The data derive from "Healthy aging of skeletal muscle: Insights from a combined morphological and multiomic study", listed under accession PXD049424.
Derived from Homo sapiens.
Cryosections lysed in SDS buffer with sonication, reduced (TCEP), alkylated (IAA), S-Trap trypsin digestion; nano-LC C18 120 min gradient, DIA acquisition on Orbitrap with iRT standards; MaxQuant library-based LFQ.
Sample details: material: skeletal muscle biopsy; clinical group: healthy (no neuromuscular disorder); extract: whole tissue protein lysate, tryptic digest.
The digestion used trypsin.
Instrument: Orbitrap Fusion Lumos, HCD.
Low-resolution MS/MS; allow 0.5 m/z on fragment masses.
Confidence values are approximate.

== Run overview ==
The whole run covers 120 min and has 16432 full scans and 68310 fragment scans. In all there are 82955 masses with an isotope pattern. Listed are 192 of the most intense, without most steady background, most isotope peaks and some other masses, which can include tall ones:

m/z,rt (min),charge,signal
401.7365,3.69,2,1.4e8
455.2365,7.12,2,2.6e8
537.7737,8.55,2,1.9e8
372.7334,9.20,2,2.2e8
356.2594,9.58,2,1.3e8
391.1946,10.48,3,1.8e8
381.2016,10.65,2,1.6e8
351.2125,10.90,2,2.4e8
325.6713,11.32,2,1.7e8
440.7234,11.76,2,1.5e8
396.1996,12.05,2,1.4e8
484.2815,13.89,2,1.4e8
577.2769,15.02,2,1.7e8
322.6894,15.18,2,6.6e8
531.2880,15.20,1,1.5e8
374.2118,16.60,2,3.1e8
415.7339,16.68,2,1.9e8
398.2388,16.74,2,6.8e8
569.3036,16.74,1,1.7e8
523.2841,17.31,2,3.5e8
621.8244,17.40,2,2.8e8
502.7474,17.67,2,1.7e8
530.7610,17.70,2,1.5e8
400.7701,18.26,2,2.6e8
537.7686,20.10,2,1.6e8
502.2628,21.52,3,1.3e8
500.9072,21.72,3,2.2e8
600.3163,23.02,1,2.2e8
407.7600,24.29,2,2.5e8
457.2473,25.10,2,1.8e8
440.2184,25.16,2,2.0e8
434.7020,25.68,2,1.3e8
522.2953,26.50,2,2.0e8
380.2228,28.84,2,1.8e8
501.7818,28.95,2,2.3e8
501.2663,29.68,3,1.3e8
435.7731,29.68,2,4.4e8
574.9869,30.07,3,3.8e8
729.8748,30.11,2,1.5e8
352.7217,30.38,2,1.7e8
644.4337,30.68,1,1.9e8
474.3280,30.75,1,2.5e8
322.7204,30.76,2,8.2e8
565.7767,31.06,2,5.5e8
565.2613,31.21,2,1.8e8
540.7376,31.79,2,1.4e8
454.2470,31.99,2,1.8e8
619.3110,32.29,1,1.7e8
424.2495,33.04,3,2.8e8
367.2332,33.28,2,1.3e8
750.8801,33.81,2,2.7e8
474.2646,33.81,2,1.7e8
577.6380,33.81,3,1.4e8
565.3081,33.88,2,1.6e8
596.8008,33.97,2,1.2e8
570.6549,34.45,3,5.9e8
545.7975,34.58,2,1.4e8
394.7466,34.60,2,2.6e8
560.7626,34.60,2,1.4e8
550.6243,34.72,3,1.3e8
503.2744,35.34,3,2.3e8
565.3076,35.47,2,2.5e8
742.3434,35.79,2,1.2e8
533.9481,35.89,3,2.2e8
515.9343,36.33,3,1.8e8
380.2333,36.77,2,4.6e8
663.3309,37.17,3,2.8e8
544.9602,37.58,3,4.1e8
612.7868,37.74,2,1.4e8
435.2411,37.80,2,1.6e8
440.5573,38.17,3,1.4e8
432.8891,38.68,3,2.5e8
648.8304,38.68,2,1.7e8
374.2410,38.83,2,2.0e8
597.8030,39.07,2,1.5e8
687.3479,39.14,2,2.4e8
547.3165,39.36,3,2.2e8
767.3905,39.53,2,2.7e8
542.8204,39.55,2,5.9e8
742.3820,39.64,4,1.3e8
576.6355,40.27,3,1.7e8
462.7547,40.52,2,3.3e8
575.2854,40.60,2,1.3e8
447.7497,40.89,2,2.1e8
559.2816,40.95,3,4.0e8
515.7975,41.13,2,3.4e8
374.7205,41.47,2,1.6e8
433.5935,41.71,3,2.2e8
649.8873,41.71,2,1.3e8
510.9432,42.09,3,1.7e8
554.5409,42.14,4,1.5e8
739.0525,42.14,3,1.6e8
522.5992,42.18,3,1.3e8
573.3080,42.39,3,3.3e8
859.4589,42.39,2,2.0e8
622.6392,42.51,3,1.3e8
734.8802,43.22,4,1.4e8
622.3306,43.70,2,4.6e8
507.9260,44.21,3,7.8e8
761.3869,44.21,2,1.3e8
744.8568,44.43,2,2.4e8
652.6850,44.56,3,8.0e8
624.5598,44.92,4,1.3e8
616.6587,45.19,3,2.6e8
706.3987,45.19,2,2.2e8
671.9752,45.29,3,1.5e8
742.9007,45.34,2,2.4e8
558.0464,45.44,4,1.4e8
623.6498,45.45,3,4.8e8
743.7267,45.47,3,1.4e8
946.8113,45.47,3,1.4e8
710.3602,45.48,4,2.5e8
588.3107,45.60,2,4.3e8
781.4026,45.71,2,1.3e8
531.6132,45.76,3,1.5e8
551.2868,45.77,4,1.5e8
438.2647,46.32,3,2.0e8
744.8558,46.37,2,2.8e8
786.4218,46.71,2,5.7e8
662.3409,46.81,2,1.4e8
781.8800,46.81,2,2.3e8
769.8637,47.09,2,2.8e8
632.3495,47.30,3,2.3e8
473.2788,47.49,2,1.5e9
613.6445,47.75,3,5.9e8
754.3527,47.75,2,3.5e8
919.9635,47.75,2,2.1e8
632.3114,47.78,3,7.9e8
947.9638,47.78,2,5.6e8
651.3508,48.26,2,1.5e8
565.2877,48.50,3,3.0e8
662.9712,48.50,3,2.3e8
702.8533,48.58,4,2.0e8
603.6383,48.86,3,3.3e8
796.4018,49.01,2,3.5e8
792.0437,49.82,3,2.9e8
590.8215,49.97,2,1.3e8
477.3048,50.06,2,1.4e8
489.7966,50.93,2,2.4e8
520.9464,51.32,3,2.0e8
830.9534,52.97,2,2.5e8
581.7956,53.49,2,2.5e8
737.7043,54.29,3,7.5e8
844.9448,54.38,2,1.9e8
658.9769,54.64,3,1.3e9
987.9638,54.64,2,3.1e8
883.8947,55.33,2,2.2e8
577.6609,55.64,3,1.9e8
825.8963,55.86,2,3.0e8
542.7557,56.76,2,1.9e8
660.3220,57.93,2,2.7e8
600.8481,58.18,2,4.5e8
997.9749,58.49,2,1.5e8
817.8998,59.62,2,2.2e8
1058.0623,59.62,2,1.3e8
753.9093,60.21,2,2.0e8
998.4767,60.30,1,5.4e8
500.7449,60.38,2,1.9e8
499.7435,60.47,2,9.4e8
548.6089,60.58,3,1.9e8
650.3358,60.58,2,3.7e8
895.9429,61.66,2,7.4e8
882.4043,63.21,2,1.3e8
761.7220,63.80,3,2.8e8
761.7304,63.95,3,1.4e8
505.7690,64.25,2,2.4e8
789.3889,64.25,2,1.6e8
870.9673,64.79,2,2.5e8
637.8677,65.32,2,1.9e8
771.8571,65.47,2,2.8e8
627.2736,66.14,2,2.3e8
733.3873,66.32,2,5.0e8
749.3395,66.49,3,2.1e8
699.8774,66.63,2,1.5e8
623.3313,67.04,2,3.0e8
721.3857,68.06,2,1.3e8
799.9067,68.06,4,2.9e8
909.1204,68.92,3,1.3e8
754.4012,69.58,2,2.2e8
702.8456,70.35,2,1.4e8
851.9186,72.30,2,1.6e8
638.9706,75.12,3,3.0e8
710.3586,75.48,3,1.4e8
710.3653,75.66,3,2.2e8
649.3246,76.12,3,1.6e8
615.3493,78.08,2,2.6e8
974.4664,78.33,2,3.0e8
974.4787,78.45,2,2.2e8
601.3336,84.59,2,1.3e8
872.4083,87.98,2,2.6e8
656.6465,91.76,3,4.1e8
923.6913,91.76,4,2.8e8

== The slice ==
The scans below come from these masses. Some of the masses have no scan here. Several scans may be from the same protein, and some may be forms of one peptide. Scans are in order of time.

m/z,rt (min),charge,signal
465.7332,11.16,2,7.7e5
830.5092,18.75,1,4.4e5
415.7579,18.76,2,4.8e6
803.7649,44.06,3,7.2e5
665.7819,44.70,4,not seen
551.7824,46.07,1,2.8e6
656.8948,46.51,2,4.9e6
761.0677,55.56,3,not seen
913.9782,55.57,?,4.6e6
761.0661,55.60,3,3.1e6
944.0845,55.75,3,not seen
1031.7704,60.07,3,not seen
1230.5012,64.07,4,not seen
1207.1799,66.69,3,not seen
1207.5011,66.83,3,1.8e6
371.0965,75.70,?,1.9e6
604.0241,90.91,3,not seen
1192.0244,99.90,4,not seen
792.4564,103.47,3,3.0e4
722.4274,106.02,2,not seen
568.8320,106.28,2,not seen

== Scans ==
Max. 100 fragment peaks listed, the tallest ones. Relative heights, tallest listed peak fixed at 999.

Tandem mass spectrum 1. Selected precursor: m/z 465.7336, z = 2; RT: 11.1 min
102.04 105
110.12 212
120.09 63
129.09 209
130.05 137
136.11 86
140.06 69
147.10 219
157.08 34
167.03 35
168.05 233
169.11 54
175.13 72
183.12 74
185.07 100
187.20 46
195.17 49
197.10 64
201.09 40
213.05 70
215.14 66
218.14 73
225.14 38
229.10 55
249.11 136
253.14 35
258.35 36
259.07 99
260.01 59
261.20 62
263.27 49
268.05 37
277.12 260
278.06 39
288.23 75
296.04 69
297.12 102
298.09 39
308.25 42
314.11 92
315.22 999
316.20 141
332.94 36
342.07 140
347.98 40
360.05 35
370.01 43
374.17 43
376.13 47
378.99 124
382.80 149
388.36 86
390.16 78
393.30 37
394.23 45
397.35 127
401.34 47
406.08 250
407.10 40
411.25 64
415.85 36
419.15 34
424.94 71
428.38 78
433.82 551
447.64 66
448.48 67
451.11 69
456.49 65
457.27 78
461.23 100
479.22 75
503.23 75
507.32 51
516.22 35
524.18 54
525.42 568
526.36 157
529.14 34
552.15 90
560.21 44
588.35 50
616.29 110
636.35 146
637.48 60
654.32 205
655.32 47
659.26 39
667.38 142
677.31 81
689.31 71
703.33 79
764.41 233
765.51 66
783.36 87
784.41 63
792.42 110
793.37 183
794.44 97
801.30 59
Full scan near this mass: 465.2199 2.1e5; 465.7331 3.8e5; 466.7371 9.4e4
ID: M[Oxidation]EEPLPAK
P(correct): 99%
Other candidates: -
Source protein: Titin (TTN, Q8WZ42)
Peak annotations: y(1) +K = 147.10, y(2) +A = 218.14, y(3) +P = 315.22, y(4) +L = 428.38, y(5) +P = 525.42, y(6) +E = 654.32, y(7) +E = 783.36, b(2) +M[Oxidation]E = 277.12, b(3) +E = 406.08, b(4) +P = 503.23, b(5) +L = 616.29, y(1)-H2O = 129.09, y(2)-NH3 = 201.09, y(3)-H2O = 297.12, y(4)-NH3 = 411.25, y(6)-H2O = 636.35, b(2)-H2O = 259.07, a(1) = 120.09, a(2) = 249.11, b(3) iso1 = 407.10, y(5) iso1 = 526.36, y(6)-H2O iso1 = 637.48, y(6) iso1 = 655.32

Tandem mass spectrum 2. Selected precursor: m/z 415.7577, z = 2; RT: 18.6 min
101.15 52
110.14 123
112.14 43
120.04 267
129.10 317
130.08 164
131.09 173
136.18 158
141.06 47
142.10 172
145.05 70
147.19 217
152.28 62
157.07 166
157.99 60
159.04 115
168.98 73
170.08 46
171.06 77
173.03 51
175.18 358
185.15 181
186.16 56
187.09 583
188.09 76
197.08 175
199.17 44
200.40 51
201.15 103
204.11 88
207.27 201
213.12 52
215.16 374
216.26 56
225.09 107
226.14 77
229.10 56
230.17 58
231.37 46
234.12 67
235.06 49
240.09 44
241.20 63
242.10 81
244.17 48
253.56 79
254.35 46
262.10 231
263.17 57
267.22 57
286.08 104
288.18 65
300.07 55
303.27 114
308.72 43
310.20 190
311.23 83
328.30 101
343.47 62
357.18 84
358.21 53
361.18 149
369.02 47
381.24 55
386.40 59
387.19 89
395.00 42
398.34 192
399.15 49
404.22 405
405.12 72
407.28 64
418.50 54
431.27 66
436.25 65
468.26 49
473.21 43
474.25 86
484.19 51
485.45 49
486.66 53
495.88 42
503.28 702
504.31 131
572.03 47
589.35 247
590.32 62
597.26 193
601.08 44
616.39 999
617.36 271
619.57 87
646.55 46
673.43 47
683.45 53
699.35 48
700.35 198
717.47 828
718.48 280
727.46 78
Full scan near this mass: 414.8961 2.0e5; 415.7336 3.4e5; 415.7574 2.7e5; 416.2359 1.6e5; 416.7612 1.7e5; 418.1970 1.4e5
ID: ITIVTQR
P(correct): 99%
Other candidates: -
Source protein: Titin (TTN, Q8WZ42)
Peak annotations: y(1) +R = 175.18, y(2) +Q = 303.27, y(3) +T = 404.22, y(4) +V = 503.28, y(5) +I = 616.39, y(6) +T = 717.47, b(2) +IT = 215.16, b(3) +I = 328.30, y(1)-H2O = 157.07, y(3)-NH3 = 387.19, b(2)-H2O = 197.08, b(3)-H2O = 310.20, a(2) = 187.09, y(3) iso1 = 405.12, y(4) iso1 = 504.31, y(5) iso1 = 617.36, y(6) iso1 = 718.48

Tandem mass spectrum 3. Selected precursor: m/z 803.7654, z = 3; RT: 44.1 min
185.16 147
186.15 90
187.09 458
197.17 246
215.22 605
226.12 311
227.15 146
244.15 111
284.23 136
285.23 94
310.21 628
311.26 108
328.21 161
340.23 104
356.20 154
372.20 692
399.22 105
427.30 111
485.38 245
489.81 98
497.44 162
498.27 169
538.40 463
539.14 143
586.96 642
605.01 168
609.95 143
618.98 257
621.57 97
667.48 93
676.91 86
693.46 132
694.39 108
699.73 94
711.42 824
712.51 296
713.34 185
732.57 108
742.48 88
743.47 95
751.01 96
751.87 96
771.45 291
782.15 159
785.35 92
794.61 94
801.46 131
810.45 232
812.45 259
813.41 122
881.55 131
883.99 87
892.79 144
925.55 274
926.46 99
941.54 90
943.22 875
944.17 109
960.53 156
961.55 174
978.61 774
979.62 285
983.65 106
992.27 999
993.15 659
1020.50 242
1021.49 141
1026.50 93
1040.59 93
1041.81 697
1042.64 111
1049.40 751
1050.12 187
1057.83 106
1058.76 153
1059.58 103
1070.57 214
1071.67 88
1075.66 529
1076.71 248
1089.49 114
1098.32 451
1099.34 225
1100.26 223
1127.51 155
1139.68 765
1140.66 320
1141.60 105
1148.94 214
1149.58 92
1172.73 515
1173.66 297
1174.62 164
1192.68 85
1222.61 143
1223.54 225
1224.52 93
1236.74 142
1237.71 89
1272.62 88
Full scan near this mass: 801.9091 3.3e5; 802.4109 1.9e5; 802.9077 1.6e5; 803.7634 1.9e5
ID: ITIVTQREES[Phospho]PPPAVPEIPKK
P(correct): 95%
Other candidates: -
Source protein: Titin (TTN, Q8WZ42)
Peak annotations: y(3) +PKK = 372.20, y(4) +I = 485.38, y(6) +PE = 711.42, y(7) +V = 810.45, y(8) +A = 881.55, y(9) +P = 978.61, y(10) +P = 1075.66, y(10)++ = 538.40, y(11) +P = 1172.73, y(11)++ = 586.96, y(17)++ = 992.27, y(18)++ +V = 1041.81, y(19)++ +I = 1098.32, b(2) +IT = 215.22, b(3) +I = 328.21, b(4) +V = 427.30, b(7) +TQR = 812.45, b(9) +EE = 1070.57, y(6)-H2O = 693.46, y(9)-NH3 = 961.55, y(12)-H3PO4++ = 621.57, y(17)-H3PO4++ = 943.22, b(2)-H2O = 197.17, b(3)-H2O = 310.21, b(11)-H3PO4++ = 618.98, b(12)-H3PO4++ = 667.48, a(2) = 187.09, b(8) or y(16)++ = 941.54, b(10)-H3PO4 or y(20)-H2O++ = 1139.68, parent-H3PO4+++ = 771.45, y(6) iso1 = 712.51, b(7) iso1 = 813.41, y(9) iso1 = 979.62, b(9) iso1 = 1071.67, y(10) iso1 = 1076.71, y(11) iso1 = 1173.66

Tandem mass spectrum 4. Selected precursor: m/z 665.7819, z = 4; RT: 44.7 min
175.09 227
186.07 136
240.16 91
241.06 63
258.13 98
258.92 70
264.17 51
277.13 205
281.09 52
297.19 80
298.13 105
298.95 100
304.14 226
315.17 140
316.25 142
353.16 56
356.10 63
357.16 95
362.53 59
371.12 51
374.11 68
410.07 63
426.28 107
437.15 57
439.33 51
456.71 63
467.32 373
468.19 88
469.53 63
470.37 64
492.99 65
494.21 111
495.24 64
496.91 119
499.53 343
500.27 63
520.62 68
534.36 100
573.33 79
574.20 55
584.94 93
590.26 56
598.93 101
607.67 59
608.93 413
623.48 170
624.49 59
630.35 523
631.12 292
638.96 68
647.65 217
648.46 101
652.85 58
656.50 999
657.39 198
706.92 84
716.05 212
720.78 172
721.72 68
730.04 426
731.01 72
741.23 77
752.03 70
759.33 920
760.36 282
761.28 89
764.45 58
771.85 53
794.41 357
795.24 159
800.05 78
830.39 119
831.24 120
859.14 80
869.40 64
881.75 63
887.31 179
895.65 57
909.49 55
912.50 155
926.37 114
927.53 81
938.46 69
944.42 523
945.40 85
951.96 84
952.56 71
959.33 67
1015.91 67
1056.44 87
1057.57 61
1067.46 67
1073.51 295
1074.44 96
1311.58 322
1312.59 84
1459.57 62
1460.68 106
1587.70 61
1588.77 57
ID: KEVHEEWEEDFEEGQEYYER
P(correct): 99%
Other candidates: -
Source protein: Titin (TTN, Q8WZ42)
Peak annotations: y(1) +R = 175.09, y(2) +E = 304.14, y(3) +Y = 467.32, y(4) +Y = 630.35, y(5) +E = 759.33, y(7) +GQ = 944.42, y(8) +E = 1073.51, b(2) +KE = 258.13, b(3) +V = 357.16, b(4) +H = 494.21, b(5) +E = 623.48, b(7) +EW = 938.46, b(8) +E = 1067.46, b(8)++ = 534.36, b(9)++ +E = 598.93, b(10) +D = 1311.58, b(10)++ = 656.50, b(11)++ +F = 730.04, b(12) +E = 1587.70, b(12)++ = 794.41, b(13)++ +E = 859.14, b(16)++ +GQE = 1015.91, y(6)-H2O = 869.40, y(7)-H2O = 926.37, y(8)-NH3 = 1056.44, b(2)-H2O = 240.16, b(11)-H2O++ = 720.78, b(14)++ or y(6) = 887.31, y(3) iso1 = 468.19, b(5) iso1 = 624.49, y(5) iso1 = 760.36, y(7)-H2O iso1 = 927.53, y(7) iso1 = 945.40, y(8)-NH3 iso1 = 1057.57, y(8) iso1 = 1074.44, b(10) iso1 = 1312.59, b(12) iso1 = 1588.77

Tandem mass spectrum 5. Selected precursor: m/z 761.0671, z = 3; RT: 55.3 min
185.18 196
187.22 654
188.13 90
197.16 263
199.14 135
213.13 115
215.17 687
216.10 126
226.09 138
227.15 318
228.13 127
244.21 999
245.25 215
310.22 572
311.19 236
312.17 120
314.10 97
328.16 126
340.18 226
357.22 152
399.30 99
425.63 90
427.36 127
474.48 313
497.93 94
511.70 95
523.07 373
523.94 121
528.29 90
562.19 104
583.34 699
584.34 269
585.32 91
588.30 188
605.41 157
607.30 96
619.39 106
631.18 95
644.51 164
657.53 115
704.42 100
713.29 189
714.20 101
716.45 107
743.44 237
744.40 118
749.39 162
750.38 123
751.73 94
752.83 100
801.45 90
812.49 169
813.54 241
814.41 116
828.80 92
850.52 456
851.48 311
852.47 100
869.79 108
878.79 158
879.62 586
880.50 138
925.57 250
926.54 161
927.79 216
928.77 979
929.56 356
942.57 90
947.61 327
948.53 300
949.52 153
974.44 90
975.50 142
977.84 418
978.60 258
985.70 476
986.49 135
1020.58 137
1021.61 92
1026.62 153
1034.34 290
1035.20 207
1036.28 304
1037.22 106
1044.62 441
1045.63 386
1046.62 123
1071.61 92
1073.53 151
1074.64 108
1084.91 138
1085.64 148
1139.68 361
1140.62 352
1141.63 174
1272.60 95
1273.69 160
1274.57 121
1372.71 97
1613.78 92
ID: no peptide assigned

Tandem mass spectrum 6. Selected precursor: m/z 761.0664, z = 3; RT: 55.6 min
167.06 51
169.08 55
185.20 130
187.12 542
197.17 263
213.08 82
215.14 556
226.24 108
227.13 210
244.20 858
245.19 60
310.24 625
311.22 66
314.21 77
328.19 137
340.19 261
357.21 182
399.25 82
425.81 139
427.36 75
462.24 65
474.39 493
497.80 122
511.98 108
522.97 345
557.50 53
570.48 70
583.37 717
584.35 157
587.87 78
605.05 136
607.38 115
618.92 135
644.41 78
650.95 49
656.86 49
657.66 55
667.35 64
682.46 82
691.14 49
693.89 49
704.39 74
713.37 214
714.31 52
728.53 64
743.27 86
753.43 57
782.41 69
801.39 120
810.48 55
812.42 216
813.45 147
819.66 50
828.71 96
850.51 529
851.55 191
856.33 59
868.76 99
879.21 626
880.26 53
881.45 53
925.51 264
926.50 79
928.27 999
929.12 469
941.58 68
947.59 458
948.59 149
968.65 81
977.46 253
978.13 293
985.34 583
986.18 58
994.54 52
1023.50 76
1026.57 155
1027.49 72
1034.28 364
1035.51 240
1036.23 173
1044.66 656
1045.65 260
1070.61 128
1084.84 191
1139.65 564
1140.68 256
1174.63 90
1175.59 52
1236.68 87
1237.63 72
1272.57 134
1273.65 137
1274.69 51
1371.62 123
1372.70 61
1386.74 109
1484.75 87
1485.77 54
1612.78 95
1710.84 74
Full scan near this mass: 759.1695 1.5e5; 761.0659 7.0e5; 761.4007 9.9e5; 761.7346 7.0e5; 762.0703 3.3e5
Relative to scan 3, this peptide measures about 128.10 Da lighter. Shared peaks include that scan's b(2), b(3), b(4), b(7) and b(9). Shifted by that mass: scan 3's y(3) to 244.20 (y(2) here), y(4) to 357.21 (y(3) here), y(6) to 583.37 (y(5) here), y(7) to 682.46 (y(6) here), y(8) to 753.43 (y(7) here).
ID: ITIVTQREES[Phospho]PPPAVPEIPK
P(correct): 98%
Other candidates: -
Source protein: Titin (TTN, Q8WZ42)
Peak annotations: y(2) +PK = 244.20, y(3) +I = 357.21, y(5) +PE = 583.37, y(6) +V = 682.46, y(7) +A = 753.43, y(8) +P = 850.51, y(8)++ = 425.81, y(9) +P = 947.59, y(9)++ = 474.39, y(10) +P = 1044.66, y(10)++ = 522.97, y(16)++ = 928.27, y(17)++ +V = 977.46, y(18)++ +I = 1034.28, y(19)++ +T = 1084.84, b(2) +IT = 215.14, b(3) +I = 328.19, b(4) +V = 427.36, b(7) +TQR = 812.42, b(8) +E = 941.58, b(9) +E = 1070.61, b(10) +S[Phospho] = 1237.63, y(2)-H2O = 226.24, y(2)-NH3 = 227.13, y(3)-NH3 = 340.19, y(10)-H2O = 1026.57, y(11)-H3PO4++ = 557.50, y(15)-H3PO4++ = 828.71, y(16)-H3PO4++ = 879.21, y(17)-H2O++ = 968.65, y(18)-H3PO4++ = 985.34, b(2)-H2O = 197.17, b(3)-H2O = 310.24, b(10)-H3PO4 = 1139.65, b(10)-H3PO4++ = 570.48, b(11)-H3PO4 = 1236.68, b(11)-H3PO4++ = 618.92, b(12)-H3PO4++ = 667.35, a(2) = 187.12, y(5) iso1 = 584.35, y(8) iso1 = 851.55, y(9) iso1 = 948.59, y(10)-H2O iso1 = 1027.49, y(10) iso1 = 1045.65, b(10)-H3PO4 iso1 = 1140.68

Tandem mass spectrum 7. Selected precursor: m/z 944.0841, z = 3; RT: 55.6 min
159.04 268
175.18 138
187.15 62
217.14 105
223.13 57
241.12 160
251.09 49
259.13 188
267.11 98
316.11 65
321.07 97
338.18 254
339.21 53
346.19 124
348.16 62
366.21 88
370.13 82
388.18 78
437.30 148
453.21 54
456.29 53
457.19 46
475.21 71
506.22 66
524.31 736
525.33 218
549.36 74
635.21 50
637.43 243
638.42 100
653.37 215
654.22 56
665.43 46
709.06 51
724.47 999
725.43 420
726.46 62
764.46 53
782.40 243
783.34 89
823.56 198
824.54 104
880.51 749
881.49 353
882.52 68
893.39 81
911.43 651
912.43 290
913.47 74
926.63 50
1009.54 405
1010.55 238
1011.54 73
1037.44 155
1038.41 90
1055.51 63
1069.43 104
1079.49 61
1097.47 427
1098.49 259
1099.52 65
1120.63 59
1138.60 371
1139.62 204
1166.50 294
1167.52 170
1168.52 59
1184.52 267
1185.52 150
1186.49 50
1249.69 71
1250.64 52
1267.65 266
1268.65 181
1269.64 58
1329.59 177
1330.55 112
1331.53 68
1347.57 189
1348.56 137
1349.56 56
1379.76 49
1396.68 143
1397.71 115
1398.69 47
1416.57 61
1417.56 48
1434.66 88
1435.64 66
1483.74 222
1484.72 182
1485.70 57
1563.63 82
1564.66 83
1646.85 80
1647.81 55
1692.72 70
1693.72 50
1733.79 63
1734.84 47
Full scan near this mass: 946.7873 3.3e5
ID: HEVSAEEEWSYSEEEEGVSISVYR
P(correct): 99%
Other candidates: -
Source protein: Titin (TTN, Q8WZ42)
Peak annotations: y(1) +R = 175.18, y(2) +Y = 338.18, y(3) +V = 437.30, y(5) +IS = 637.43, y(6) +S = 724.47, y(7) +V = 823.56, y(8) +G = 880.51, y(9) +E = 1009.54, y(10) +E = 1138.60, y(11) +E = 1267.65, y(12) +E = 1396.68, y(13) +S = 1483.74, y(14) +Y = 1646.85, y(15) +S = 1733.79, b(2) +HE = 267.11, b(3) +V = 366.21, b(4) +S = 453.21, b(6) +AE = 653.37, b(7) +E = 782.40, b(8)++ +E = 456.29, b(9)++ +W = 549.36, b(10) +S = 1184.52, b(11) +Y = 1347.57, b(12) +S = 1434.66, b(13) +E = 1563.63, b(14) +E = 1692.72, y(10)-H2O = 1120.63, y(11)-H2O = 1249.69, y(12)-NH3 = 1379.76, b(3)-H2O = 348.16, b(8)-H2O = 893.39, b(9)-H2O = 1079.49, b(10)-H2O = 1166.50, b(11)-H2O = 1329.59, b(12)-H2O = 1416.57, y(4) or b(5) = 524.31, b(8) or b(15)++ = 911.43, b(9) or b(19)++ = 1097.47, W immonium = 159.04, y(5) iso1 = 638.42, b(6) iso1 = 654.22, y(6) iso1 = 725.43, b(7) iso1 = 783.34, y(7) iso1 = 824.54, y(8) iso1 = 881.49, y(9) iso1 = 1010.55, y(10) iso1 = 1139.62, b(10)-H2O iso1 = 1167.52, b(10) iso1 = 1185.52, y(11) iso1 = 1268.65, b(11)-H2O iso1 = 1330.55, b(11) iso1 = 1348.56, y(12) iso1 = 1397.71, b(12)-H2O iso1 = 1417.56, b(12) iso1 = 1435.64, y(13) iso1 = 1484.72, b(13) iso1 = 1564.66, y(14) iso1 = 1647.81, b(14) iso1 = 1693.72, y(15) iso1 = 1734.84

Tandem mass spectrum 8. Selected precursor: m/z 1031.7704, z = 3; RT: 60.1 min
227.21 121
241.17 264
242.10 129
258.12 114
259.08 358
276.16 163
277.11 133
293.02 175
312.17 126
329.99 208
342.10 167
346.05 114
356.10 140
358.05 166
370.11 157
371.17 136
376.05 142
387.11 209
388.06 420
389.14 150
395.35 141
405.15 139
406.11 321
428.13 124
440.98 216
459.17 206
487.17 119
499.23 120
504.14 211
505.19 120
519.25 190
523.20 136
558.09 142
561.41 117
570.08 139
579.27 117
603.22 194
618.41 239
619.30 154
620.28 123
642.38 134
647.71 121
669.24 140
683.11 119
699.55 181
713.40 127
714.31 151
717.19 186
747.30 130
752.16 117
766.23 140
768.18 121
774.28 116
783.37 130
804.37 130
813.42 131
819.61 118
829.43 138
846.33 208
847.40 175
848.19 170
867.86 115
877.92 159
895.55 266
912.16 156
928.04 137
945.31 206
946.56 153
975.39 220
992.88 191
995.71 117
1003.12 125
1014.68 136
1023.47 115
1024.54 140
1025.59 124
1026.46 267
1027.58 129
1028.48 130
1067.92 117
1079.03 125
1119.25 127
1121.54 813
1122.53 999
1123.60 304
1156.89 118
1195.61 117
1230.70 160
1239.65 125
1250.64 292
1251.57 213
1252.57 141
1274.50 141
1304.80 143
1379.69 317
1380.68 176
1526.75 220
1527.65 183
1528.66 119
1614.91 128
ID: EEEEEAEVTEYEVM[Oxidation]EEPEEYVVEEK selected as M+1
P(correct): 99%
Other candidates: -
Source protein: Titin (TTN, Q8WZ42)
Peak annotations: y(2) +EK = 276.16, y(3) +E = 405.15, y(4) +V = 504.14, y(5) +V = 603.22, y(6) +Y = 766.23, y(7) +E = 895.55, y(8) +E = 1024.54, y(9) +P = 1121.54, y(9)++ = 561.41, y(10) +E = 1250.64, y(11) +E = 1379.69, y(12) +M[Oxidation] = 1526.75, y(13)++ +V = 813.42, y(14)++ +E = 877.92, b(2) +EE = 259.08, b(3) +E = 388.06, b(6) +EEA = 717.19, b(7) +E = 846.33, b(8) +V = 945.31, y(2)-H2O = 258.12, b(2)-H2O = 241.17, b(3)-H2O = 370.11, b(4)-H2O = 499.23, b(9)-H2O = 1028.48, b(3) iso1 = 389.14, y(10) iso1 = 1251.57, y(11) iso1 = 1380.68, y(12) iso1 = 1527.65

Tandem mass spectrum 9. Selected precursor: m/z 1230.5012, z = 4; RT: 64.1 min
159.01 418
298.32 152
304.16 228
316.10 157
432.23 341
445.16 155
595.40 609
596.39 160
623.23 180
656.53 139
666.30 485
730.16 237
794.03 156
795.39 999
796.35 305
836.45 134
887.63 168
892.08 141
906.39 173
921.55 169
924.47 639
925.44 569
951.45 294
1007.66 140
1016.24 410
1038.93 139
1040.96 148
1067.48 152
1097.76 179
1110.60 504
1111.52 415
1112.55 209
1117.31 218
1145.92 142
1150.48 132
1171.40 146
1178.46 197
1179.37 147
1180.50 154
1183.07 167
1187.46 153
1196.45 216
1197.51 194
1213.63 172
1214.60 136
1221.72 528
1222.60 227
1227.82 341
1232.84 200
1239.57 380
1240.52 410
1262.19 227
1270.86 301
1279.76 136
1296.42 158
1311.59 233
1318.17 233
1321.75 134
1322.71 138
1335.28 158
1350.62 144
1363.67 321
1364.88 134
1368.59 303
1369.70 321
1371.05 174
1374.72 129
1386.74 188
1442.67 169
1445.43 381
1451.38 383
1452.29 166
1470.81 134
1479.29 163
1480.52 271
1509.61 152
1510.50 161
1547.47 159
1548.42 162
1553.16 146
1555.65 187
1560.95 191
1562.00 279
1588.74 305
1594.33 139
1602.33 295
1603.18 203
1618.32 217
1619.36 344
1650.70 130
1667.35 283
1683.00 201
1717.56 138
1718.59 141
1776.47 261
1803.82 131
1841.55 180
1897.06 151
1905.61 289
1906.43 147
ID: KEVHEEWEEDFEEGQEYYER[Deamidated]EEGYDEGEEEWEEAYQER
P(correct): 40%
Other candidates: KEVHEEWEEDFEEGQEYYEREEGYDEGEEEWEEAYQER selected as M+1 [30%]
Source protein: Titin (TTN, Q8WZ42), if the peptide is right
Peak annotations, taking the likeliest candidate: y(2) +ER = 304.16, y(3) +Q = 432.23, y(4) +Y = 595.40, y(4)++ = 298.32, y(5) +A = 666.30, y(6) +E = 795.39, y(7) +E = 924.47, y(8) +W = 1110.60, y(9) +E = 1239.57, y(10) +E = 1368.59, y(21)++ = 1363.67, y(22)++ +Y = 1445.43, y(23)++ +E = 1509.61, y(25)++ +GQ = 1602.33, b(5) = 623.23, b(8) +EWE = 1067.48, b(9) +E = 1196.45, b(10) +D = 1311.59, b(10)++ = 656.53, b(14)++ = 887.63, b(15)++ +Q = 951.45, b(16)++ +E = 1016.24, b(17)++ +Y = 1097.76, b(21)++ = 1386.74, b(22)++ +E = 1451.38, b(28)++ = 1776.47, b(29)+++ +E = 1227.82, b(30)++ +E = 1905.61, b(30)+++ = 1270.86, y(7)-H2O = 906.39, y(10)-H2O = 1350.62, b(23)-H2O++ = 1470.81, W immonium = 159.01, y(4) iso1 = 596.39, y(6) iso1 = 796.35, y(8) iso1 = 1111.52, b(9) iso1 = 1197.51

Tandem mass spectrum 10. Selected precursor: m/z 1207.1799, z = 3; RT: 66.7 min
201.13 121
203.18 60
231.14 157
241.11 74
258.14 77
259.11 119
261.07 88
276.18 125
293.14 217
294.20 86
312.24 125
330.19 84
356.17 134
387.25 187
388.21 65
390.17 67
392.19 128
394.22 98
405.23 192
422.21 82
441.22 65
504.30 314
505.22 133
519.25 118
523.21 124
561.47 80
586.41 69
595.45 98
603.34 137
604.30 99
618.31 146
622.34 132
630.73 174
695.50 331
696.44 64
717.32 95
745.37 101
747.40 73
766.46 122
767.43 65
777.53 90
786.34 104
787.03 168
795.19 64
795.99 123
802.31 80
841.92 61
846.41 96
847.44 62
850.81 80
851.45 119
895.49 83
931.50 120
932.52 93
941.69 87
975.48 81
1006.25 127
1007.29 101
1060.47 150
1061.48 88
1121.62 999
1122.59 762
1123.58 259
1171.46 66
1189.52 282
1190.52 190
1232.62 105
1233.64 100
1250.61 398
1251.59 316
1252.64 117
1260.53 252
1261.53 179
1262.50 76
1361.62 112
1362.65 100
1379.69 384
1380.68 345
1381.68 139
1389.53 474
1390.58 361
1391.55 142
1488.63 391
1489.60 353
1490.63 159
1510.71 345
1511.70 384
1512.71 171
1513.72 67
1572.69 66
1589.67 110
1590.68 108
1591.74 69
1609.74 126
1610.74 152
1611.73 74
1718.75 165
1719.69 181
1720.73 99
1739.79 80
ID: EEEREEEEEAEVTEYEVMEEPEEYVVEEK
P(correct): 99%
Other candidates: -
Source protein: Titin (TTN, Q8WZ42)
Peak annotations: y(2) +EK = 276.18, y(3) +E = 405.23, y(3)++ = 203.18, y(4) +V = 504.30, y(5) +V = 603.34, y(6) +Y = 766.46, y(7) +E = 895.49, y(9) +PE = 1121.62, y(9)++ = 561.47, y(10) +E = 1250.61, y(11) +E = 1379.69, y(12) +M = 1510.71, y(13) +V = 1609.74, b(2) +EE = 259.11, b(6) = 802.31, b(7) +E = 931.50, b(8) +E = 1060.47, b(9) +E = 1189.52, b(9)++ = 595.45, b(10) +A = 1260.53, b(10)++ = 630.73, b(11) +E = 1389.53, b(11)++ = 695.50, b(12) +V = 1488.63, b(13) +T = 1589.67, b(14) +E = 1718.75, b(15)++ +Y = 941.69, b(16)++ +E = 1006.25, y(2)-H2O = 258.14, y(3)-H2O = 387.25, y(10)-H2O = 1232.62, b(2)-H2O = 241.11, b(13)-NH3 = 1572.69, b(14)-H2O++ = 850.81, a(2) = 231.14, y(11)-H2O or a(11) = 1361.62, y(4) iso1 = 505.22, y(6) iso1 = 767.43, b(8) iso1 = 1061.48, y(9) iso1 = 1122.59, b(9) iso1 = 1190.52, y(10)-H2O iso1 = 1233.64, y(10) iso1 = 1251.59, b(10) iso1 = 1261.53, y(11) iso1 = 1380.68, b(11) iso1 = 1390.58, b(12) iso1 = 1489.60, y(12) iso1 = 1511.70, b(13) iso1 = 1590.68, y(13) iso1 = 1610.74, b(14) iso1 = 1719.69

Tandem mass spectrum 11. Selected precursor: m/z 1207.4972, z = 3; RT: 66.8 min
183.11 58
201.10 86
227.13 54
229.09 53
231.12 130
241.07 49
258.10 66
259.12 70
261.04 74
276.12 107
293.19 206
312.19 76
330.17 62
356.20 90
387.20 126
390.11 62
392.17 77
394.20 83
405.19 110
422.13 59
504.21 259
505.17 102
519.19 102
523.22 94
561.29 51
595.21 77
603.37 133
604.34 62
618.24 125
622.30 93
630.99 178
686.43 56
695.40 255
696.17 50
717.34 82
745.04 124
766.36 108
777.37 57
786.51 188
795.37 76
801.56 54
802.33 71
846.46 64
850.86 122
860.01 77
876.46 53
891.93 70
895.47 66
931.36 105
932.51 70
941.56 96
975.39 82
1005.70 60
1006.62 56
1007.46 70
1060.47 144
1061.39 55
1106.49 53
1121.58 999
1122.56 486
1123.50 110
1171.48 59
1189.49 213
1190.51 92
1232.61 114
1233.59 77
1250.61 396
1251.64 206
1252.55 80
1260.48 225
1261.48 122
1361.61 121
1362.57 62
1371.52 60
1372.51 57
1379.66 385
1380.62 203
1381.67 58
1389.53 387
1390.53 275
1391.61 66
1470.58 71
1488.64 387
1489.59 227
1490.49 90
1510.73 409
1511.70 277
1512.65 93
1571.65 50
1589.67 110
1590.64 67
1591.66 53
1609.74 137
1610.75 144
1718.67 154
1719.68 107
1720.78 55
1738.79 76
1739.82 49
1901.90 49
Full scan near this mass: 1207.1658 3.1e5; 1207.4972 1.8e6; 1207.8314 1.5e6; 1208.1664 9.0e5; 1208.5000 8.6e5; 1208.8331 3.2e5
ID: EEEREEEEEAEVTEYEVMEEPEEYVVEEK selected as M+1
P(correct): 85%
Other candidates: -
Source protein: Titin (TTN, Q8WZ42)
Peak annotations: y(2) +EK = 276.12, y(3) +E = 405.19, y(4) +V = 504.21, y(5) +V = 603.37, y(6) +Y = 766.36, y(7) +E = 895.47, y(9) +PE = 1121.58, y(9)++ = 561.29, y(10) +E = 1250.61, y(11) +E = 1379.66, y(12) +M = 1510.73, y(13) +V = 1609.74, y(14) +E = 1738.79, y(15) +Y = 1901.90, b(6) = 802.33, b(7) +E = 931.36, b(8) +E = 1060.47, b(9) +E = 1189.49, b(9)++ = 595.21, b(10) +A = 1260.48, b(10)++ = 630.99, b(11) +E = 1389.53, b(11)++ = 695.40, b(12) +V = 1488.64, b(12)++ = 745.04, b(13) +T = 1589.67, b(13)++ = 795.37, b(14) +E = 1718.67, b(14)++ = 860.01, b(15)++ +Y = 941.56, y(2)-H2O = 258.10, y(3)-H2O = 387.20, y(10)-H2O = 1232.61, b(2)-H2O = 241.07, b(11)-H2O = 1371.52, b(12)-H2O = 1470.58, b(13)-H2O = 1571.65, b(14)-H2O++ = 850.86, a(2) = 231.12, y(11)-H2O or a(11) = 1361.61, y(4) iso1 = 505.17, y(5) iso1 = 604.34, b(8) iso1 = 1061.39, y(9) iso1 = 1122.56, b(9) iso1 = 1190.51, y(10) iso1 = 1251.64, b(10) iso1 = 1261.48, y(11) iso1 = 1380.62, b(11) iso1 = 1390.53, b(12) iso1 = 1489.59, y(12) iso1 = 1511.70, b(13) iso1 = 1590.64, y(13) iso1 = 1610.75, b(14) iso1 = 1719.68, y(14) iso1 = 1739.82

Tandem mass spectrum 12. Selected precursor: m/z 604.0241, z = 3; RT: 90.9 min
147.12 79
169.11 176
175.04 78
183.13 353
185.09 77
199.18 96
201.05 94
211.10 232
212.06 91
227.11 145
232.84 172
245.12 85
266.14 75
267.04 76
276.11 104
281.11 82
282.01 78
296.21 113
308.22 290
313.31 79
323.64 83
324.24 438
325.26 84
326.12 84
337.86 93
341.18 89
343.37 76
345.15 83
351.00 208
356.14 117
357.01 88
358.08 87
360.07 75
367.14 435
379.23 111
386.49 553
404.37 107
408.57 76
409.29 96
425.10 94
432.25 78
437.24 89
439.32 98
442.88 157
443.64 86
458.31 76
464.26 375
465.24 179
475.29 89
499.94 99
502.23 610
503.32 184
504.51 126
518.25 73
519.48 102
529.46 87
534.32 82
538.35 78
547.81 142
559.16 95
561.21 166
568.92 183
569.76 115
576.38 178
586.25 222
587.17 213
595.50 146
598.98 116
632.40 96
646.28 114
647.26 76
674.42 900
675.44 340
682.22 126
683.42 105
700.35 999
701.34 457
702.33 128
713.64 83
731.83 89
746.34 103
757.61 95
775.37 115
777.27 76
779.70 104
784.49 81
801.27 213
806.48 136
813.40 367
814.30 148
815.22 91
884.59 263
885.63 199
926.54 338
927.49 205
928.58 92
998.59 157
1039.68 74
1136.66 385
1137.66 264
ID: PVVAPPIPLLLPTPEEK
P(correct): 90%
Other candidates: -
Source protein: Titin (TTN, Q8WZ42)
Peak annotations: y(1) +K = 147.12, y(2) +E = 276.11, y(4) +PE = 502.23, y(6) +PT = 700.35, y(7) +L = 813.40, y(8) +L = 926.54, y(9) +L = 1039.68, y(10) +P = 1136.66, y(10)++ = 568.92, b(3) +PVV = 296.21, b(4) +A = 367.14, b(5) +P = 464.26, b(7) +PI = 674.42, b(8)++ +P = 386.49, b(9) +L = 884.59, b(9)++ = 442.88, y(5)-NH3 = 586.25, b(12)-H2O++ = 595.50, a(2) = 169.11, y(4) iso1 = 503.32, b(7) iso1 = 675.44, y(6) iso1 = 701.34, y(7) iso1 = 814.30, y(8) iso1 = 927.49, y(10) iso1 = 1137.66

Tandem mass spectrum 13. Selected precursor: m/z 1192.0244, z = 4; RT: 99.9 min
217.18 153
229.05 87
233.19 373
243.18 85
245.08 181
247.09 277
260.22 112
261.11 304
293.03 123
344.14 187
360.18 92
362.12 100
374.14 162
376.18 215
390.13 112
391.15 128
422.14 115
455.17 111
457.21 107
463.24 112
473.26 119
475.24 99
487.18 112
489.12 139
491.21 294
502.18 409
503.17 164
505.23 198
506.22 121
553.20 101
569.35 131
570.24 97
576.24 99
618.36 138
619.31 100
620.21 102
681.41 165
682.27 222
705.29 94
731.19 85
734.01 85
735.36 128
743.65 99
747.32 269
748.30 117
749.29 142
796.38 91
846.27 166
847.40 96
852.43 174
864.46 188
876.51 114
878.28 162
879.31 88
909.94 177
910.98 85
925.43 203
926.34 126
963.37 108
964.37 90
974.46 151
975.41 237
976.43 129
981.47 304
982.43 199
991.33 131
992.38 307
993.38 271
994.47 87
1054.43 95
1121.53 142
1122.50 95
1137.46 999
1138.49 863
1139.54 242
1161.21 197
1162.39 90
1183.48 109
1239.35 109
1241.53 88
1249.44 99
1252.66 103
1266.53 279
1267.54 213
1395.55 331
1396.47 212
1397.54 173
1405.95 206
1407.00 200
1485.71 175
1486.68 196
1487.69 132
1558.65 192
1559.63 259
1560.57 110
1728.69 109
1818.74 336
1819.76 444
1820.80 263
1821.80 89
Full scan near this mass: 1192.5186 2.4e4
ID: VFIESFEEPYDELEVEPYTEPFEQPYYEEPDEDYEEIK
P(correct): 90%
Other candidates: -
Source protein: Titin (TTN, Q8WZ42)
Peak annotations: y(2) +IK = 260.22, y(5) +YEE = 681.41, y(6) +D = 796.38, y(7) +E = 925.43, y(7)++ = 463.24, y(9) +PD = 1137.46, y(9)++ = 569.35, y(10) +E = 1266.53, y(11) +E = 1395.55, y(12) +Y = 1558.65, y(14) +PY = 1818.74, y(14)++ = 909.94, b(2) +VF = 247.09, b(3) +I = 360.18, b(5) +ES = 576.24, b(7) +FE = 852.43, b(8) +E = 981.47, b(10) +PY = 1241.53, b(12) +DE = 1485.71, y(2)-NH3 = 243.18, y(7) iso1 = 926.34, b(8) iso1 = 982.43, y(9) iso1 = 1138.49, y(10) iso1 = 1267.54, y(11) iso1 = 1396.47, b(12) iso1 = 1486.68, y(14) iso1 = 1819.76

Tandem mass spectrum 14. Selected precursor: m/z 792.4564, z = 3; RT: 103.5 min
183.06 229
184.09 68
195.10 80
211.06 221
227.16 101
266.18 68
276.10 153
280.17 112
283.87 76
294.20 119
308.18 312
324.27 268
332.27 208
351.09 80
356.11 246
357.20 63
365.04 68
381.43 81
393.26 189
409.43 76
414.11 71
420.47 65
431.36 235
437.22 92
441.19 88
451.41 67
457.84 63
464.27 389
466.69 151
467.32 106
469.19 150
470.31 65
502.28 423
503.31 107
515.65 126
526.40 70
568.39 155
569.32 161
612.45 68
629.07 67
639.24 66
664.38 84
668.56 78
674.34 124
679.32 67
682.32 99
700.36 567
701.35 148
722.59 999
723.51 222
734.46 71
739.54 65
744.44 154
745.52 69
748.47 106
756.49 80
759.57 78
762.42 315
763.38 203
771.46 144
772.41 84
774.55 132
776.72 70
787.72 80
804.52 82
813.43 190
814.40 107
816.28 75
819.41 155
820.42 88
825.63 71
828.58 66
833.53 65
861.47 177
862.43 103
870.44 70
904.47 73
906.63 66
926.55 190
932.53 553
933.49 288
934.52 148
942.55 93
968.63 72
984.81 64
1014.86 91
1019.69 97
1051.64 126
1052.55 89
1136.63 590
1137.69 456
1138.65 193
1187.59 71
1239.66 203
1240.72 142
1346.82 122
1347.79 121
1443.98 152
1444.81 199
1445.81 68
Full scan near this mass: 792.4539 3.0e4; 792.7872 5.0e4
Relative to scan 12, the neutral mass is about 565.30 Da heavier. Recurring here: that scan's y(2), y(4), y(6), y(7), y(8) and y(10). Moved by the same mass: scan 12's b(3) to 861.47 (b(8) here), b(4) to 932.53 (b(9) here), b(7) to 1239.66 (b(12) here).
ID: PEEIPPVVAPPIPLLLPTPEEK
P(correct): 99%
Other candidates: -
Source protein: Titin (TTN, Q8WZ42)
Peak annotations: y(2) +EK = 276.10, y(4) +PE = 502.28, y(6) +PT = 700.36, y(7) +L = 813.43, y(8) +L = 926.55, y(10) +PL = 1136.63, y(12) +PI = 1346.82, y(13) +P = 1443.98, y(13)++ = 722.59, b(2) +PE = 227.16, b(3) +E = 356.11, b(4) +I = 469.19, b(7) +PPV = 762.42, b(8) +V = 861.47, b(9) +A = 932.53, b(12) +PPI = 1239.66, y(6)-H2O = 682.32, b(7)-H2O = 744.44, a(4) = 441.19, a(7) = 734.46, a(8) = 833.53, a(9) = 904.47, b(3) iso1 = 357.20, y(4) iso1 = 503.31, y(6) iso1 = 701.35, b(7)-H2O iso1 = 745.52, b(7) iso1 = 763.38, y(7) iso1 = 814.40, b(8) iso1 = 862.43, b(9) iso1 = 933.49, y(10) iso1 = 1137.69, b(12) iso1 = 1240.72, y(12) iso1 = 1347.79

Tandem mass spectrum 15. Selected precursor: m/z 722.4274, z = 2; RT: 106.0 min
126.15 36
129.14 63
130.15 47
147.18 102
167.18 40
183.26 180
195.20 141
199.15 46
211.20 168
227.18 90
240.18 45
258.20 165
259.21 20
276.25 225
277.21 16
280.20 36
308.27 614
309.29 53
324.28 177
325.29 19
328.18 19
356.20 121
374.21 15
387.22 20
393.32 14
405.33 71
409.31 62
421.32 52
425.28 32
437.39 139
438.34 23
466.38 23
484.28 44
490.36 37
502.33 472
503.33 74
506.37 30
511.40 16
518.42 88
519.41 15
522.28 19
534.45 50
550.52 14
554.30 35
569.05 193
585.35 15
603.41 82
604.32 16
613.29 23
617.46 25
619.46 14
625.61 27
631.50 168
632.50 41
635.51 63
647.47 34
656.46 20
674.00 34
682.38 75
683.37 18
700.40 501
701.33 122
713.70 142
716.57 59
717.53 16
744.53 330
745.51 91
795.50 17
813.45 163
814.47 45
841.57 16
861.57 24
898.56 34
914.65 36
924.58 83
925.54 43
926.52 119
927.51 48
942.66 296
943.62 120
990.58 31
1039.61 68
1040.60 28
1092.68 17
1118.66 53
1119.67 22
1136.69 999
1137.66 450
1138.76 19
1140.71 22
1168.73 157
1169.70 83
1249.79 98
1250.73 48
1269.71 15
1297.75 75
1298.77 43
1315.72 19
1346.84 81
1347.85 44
Compared with scan 12, the neutral mass is about 366.21 Da lighter. The peaks in common include scan 12's y(1), y(2), y(4), y(6), y(7), y(8), y(10) and y(10)++. Shifted by that mass: that scan's b(7) to 308.27 (b(3) here), b(9) to 518.42 (b(5) here).
ID: PPIPLLLPTPEEK
P(correct): 99%
Other candidates: -
Source protein: Titin (TTN, Q8WZ42)
Peak annotations: y(1) +K = 147.18, y(2) +E = 276.25, y(4) +PE = 502.33, y(5) +T = 603.41, y(6) +P = 700.40, y(7) +L = 813.45, y(8) +L = 926.52, y(10) +PL = 1136.69, y(10)++ = 569.05, y(11) +I = 1249.79, y(11)++ = 625.61, y(12) +P = 1346.84, y(12)++ = 674.00, b(2) +PP = 195.20, b(3) +I = 308.27, b(5) +PL = 518.42, b(6) +L = 631.50, b(7) +L = 744.53, b(8) +P = 841.57, b(9) +T = 942.66, b(11) +PE = 1168.73, b(12) +E = 1297.75, y(1)-H2O = 129.14, y(2)-H2O = 258.20, y(4)-H2O = 484.28, y(6)-H2O = 682.38, y(7)-H2O = 795.50, y(10)-H2O = 1118.66, b(9)-H2O = 924.58, a(2) = 167.18, a(3) = 280.20, a(5) = 490.36, a(7) = 716.57, a(9) = 914.65, a(11) = 1140.71, parent-H2O++ = 713.70, y(4) iso1 = 503.33, b(5) iso1 = 519.41, y(5) iso1 = 604.32, b(6) iso1 = 632.50, y(6) iso1 = 701.33, b(7) iso1 = 745.51, y(7) iso1 = 814.47, b(9)-H2O iso1 = 925.54, y(8) iso1 = 927.51, b(9) iso1 = 943.62, y(10) iso1 = 1137.66, b(11) iso1 = 1169.70, y(11) iso1 = 1250.73, b(12) iso1 = 1298.77, y(12) iso1 = 1347.85

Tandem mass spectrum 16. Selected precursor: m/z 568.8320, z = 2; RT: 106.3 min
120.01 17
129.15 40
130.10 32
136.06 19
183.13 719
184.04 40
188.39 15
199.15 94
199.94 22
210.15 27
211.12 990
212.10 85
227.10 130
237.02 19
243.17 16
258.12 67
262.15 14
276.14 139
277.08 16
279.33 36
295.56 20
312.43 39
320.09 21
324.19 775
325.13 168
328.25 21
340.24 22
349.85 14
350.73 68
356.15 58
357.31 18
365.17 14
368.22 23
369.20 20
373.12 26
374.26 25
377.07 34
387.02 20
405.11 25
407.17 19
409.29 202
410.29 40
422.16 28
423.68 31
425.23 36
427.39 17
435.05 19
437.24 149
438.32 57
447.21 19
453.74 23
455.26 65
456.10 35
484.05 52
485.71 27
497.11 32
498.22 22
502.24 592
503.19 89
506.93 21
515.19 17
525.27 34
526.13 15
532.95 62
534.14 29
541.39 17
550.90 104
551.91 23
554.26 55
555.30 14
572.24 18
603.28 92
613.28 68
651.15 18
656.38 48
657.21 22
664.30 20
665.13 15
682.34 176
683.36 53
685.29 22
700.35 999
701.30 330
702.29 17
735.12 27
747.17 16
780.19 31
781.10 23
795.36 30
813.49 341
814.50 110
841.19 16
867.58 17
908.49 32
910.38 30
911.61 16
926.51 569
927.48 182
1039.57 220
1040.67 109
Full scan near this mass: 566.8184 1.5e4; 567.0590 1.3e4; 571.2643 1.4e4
Relative to scan 15, this peptide measures about 307.19 Da lighter. The peaks in common include scan 15's y(2), y(4), y(5), y(6), y(7) and y(8). Moved by the same mass: scan 15's b(5) to 211.12 (b(2) here), b(6) to 324.19 (b(3) here), b(7) to 437.24 (b(4) here), y(12) to 1039.57 (y(9) here).
ID: PLLLPTPEEK
P(correct): 99%
Other candidates: -
Source protein: Titin (TTN, Q8WZ42)
Peak annotations: y(2) +EK = 276.14, y(3) +E = 405.11, y(4) +P = 502.24, y(5) +T = 603.28, y(6) +P = 700.35, y(6)++ = 350.73, y(7) +L = 813.49, y(8) +L = 926.51, y(9) +L = 1039.57, b(2) +PL = 211.12, b(3) +L = 324.19, b(4) +L = 437.24, y(1)-H2O = 129.15, y(2)-H2O = 258.12, y(6)-H2O = 682.34, y(7)-H2O = 795.36, y(8)-H2O = 908.49, a(2) = 183.13, a(4) = 409.29, b(4) iso1 = 438.32, y(4) iso1 = 503.19, y(6) iso1 = 701.30, y(7) iso1 = 814.50, y(8) iso1 = 927.48, y(9) iso1 = 1040.67

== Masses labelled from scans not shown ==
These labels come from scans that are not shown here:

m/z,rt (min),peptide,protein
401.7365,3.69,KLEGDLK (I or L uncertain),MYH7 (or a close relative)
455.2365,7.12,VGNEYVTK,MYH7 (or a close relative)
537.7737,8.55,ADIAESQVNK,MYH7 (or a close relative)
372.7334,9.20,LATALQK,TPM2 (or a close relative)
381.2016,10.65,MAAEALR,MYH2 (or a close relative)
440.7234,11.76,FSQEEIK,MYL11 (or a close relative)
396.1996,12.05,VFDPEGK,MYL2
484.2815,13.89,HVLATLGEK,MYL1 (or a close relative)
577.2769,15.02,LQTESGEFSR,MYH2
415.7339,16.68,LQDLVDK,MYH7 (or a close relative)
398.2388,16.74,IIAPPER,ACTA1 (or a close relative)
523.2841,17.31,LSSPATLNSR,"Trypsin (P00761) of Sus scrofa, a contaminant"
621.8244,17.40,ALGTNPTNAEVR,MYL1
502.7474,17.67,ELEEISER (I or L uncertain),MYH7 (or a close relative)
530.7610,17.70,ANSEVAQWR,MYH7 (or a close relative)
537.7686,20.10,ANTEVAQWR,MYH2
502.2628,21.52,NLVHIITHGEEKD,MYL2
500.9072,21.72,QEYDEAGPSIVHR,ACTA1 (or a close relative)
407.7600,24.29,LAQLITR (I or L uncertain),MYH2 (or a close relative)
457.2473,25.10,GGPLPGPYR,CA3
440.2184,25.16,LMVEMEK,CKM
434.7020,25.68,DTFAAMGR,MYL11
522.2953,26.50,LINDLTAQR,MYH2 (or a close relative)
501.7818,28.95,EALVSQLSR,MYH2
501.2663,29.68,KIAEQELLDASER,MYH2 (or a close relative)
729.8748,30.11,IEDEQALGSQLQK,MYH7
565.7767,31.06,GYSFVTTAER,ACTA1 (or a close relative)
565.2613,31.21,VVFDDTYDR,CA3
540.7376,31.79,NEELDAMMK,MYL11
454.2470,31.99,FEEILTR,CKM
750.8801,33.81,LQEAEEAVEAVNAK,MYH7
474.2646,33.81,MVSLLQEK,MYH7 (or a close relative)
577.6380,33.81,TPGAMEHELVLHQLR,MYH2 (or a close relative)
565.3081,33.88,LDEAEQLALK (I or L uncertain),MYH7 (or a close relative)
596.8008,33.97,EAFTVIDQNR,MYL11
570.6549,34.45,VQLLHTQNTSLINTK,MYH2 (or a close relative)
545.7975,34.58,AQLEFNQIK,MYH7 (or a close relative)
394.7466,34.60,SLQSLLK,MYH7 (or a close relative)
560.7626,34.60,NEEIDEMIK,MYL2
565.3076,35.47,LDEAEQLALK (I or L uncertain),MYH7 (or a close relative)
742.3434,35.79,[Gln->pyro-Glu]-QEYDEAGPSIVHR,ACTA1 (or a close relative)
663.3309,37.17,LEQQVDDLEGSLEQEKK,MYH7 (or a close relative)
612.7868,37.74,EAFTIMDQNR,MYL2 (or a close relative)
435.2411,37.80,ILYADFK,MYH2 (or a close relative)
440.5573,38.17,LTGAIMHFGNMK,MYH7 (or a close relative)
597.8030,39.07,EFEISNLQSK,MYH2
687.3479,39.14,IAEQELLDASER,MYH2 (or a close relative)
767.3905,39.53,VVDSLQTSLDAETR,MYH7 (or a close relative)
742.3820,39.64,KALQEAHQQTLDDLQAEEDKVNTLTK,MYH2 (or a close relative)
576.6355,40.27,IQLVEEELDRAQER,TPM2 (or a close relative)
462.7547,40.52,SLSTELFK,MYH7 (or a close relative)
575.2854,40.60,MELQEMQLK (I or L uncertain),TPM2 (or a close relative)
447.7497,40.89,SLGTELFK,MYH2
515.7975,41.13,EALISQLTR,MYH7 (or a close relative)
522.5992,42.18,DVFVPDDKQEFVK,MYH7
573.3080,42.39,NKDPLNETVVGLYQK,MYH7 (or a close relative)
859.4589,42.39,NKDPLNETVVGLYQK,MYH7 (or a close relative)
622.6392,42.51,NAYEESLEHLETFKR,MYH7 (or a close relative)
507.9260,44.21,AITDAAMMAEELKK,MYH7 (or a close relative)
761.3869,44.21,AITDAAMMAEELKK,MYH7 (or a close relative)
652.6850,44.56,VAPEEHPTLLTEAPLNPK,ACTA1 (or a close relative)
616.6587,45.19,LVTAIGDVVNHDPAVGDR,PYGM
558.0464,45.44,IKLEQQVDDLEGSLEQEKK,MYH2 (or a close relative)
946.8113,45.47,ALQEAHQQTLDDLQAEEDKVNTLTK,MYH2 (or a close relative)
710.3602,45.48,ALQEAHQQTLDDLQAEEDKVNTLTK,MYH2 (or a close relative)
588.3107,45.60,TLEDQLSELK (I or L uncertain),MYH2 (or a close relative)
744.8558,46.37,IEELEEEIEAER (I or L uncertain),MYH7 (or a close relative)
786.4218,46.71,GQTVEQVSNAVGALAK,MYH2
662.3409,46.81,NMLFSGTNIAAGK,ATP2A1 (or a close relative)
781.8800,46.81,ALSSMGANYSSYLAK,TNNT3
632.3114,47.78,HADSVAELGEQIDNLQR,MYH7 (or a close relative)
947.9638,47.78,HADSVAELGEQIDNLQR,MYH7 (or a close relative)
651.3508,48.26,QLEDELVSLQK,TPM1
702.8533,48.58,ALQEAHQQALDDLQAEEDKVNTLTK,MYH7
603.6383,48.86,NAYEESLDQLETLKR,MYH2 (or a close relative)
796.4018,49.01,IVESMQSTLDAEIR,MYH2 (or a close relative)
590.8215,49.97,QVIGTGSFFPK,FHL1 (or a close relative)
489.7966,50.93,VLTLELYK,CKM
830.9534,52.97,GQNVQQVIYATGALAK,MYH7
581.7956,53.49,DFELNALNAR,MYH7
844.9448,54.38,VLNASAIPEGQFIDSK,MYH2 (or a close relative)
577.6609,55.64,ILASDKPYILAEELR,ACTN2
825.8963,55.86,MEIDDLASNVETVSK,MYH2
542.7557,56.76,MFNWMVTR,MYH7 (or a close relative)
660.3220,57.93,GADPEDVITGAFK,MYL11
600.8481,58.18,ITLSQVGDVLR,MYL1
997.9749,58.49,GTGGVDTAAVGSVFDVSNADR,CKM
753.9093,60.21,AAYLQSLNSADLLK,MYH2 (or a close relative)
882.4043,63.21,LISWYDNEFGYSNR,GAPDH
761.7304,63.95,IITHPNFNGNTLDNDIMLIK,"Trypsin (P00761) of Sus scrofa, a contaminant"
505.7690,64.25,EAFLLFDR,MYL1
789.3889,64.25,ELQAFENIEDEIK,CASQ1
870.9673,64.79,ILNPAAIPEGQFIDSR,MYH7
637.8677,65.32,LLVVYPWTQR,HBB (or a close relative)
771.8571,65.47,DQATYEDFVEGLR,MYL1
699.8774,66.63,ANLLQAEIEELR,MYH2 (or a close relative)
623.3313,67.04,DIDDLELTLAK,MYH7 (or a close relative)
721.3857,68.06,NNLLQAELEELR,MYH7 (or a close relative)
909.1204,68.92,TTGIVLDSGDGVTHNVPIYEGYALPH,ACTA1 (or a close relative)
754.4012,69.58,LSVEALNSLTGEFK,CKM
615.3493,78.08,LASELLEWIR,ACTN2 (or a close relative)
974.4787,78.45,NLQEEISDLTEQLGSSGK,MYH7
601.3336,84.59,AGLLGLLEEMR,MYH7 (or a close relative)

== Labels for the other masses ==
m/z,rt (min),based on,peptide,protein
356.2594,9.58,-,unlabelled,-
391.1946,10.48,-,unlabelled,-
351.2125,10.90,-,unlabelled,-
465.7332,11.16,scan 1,M[Oxidation]EEPLPAK,TTN
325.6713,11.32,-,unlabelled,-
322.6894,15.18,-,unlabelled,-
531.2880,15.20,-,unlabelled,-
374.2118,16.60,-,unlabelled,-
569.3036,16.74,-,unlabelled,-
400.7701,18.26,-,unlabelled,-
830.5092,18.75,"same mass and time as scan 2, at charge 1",ITIVTQR,TTN
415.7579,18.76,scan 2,ITIVTQR,TTN
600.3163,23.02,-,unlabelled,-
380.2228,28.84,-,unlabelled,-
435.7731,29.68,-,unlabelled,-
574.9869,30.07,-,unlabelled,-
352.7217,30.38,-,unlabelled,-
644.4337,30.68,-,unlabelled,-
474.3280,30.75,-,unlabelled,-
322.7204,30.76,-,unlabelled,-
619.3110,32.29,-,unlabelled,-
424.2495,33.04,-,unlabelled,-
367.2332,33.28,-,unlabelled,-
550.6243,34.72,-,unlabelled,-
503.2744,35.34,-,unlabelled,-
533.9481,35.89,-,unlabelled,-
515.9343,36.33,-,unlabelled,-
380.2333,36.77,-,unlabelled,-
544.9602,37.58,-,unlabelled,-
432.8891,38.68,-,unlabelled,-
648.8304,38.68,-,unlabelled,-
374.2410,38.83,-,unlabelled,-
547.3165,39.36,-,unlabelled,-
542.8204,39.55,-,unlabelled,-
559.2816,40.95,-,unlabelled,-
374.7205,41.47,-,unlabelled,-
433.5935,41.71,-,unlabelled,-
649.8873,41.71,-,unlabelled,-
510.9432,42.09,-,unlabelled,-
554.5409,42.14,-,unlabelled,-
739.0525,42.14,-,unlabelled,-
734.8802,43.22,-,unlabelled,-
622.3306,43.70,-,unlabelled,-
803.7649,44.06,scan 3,ITIVTQREES[Phospho]PPPAVPEIPKK,TTN
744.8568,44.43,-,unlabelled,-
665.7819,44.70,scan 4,KEVHEEWEEDFEEGQEYYER,TTN
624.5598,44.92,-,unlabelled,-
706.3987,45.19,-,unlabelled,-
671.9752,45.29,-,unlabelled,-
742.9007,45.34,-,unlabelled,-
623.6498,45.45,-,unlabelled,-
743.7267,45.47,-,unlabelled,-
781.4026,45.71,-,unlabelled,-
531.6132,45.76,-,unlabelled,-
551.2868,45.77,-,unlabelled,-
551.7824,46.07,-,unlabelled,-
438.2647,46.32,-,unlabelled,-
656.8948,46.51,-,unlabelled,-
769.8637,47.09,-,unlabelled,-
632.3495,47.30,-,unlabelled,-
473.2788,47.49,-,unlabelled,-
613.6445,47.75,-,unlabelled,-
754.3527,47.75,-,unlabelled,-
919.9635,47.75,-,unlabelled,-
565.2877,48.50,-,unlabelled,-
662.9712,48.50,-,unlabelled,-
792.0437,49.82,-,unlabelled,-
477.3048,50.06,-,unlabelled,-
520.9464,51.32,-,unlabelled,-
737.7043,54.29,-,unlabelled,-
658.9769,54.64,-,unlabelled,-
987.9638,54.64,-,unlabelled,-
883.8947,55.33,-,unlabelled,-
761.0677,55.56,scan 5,unlabelled,-
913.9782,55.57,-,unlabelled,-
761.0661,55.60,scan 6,ITIVTQREES[Phospho]PPPAVPEIPK,TTN
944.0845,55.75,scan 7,HEVSAEEEWSYSEEEEGVSISVYR,TTN
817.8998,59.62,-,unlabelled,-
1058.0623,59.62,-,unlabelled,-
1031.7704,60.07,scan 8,EEEEEAEVTEYEVM[Oxidation]EEPEEYVVEEK selected as M+1,TTN
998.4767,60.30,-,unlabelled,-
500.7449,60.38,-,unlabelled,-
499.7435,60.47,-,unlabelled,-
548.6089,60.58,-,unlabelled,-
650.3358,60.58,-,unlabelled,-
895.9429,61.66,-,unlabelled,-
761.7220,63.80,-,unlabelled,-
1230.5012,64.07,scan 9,KEVHEEWEEDFEEGQEYYER[Deamidated]EEGYDEGEEEWEEAYQER (only a guess),"TTN, if the peptide is right"
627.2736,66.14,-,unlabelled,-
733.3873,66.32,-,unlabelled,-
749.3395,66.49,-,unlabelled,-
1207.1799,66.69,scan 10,EEEREEEEEAEVTEYEVMEEPEEYVVEEK,TTN
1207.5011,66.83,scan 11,EEEREEEEEAEVTEYEVMEEPEEYVVEEK selected as M+1,TTN
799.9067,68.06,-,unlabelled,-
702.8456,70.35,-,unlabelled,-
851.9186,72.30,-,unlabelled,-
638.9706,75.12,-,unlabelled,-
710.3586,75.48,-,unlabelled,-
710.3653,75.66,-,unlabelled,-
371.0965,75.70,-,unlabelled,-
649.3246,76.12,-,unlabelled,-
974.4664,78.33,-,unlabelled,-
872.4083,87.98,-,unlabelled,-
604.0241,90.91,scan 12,PVVAPPIPLLLPTPEEK,TTN
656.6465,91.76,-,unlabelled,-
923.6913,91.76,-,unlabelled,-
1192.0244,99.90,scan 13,VFIESFEEPYDELEVEPYTEPFEQPYYEEPDEDYEEIK,TTN
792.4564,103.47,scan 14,PEEIPPVVAPPIPLLLPTPEEK,TTN
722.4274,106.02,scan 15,PPIPLLLPTPEEK,TTN
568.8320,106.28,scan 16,PLLLPTPEEK,TTN

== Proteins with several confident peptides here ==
- Scans 1, 2, 3, 4, 6, 7, 8, 10, 11, 12, 13, 14, 15 and 16: 13 peptides of Titin (TTN, Q8WZ42). These scans cover residues 9881-9902, 9995-10032, 10037-10056, 10312-10332, 10414-10466 and 10555-10562 of its 34350 residues. Scan 9 may belong here too.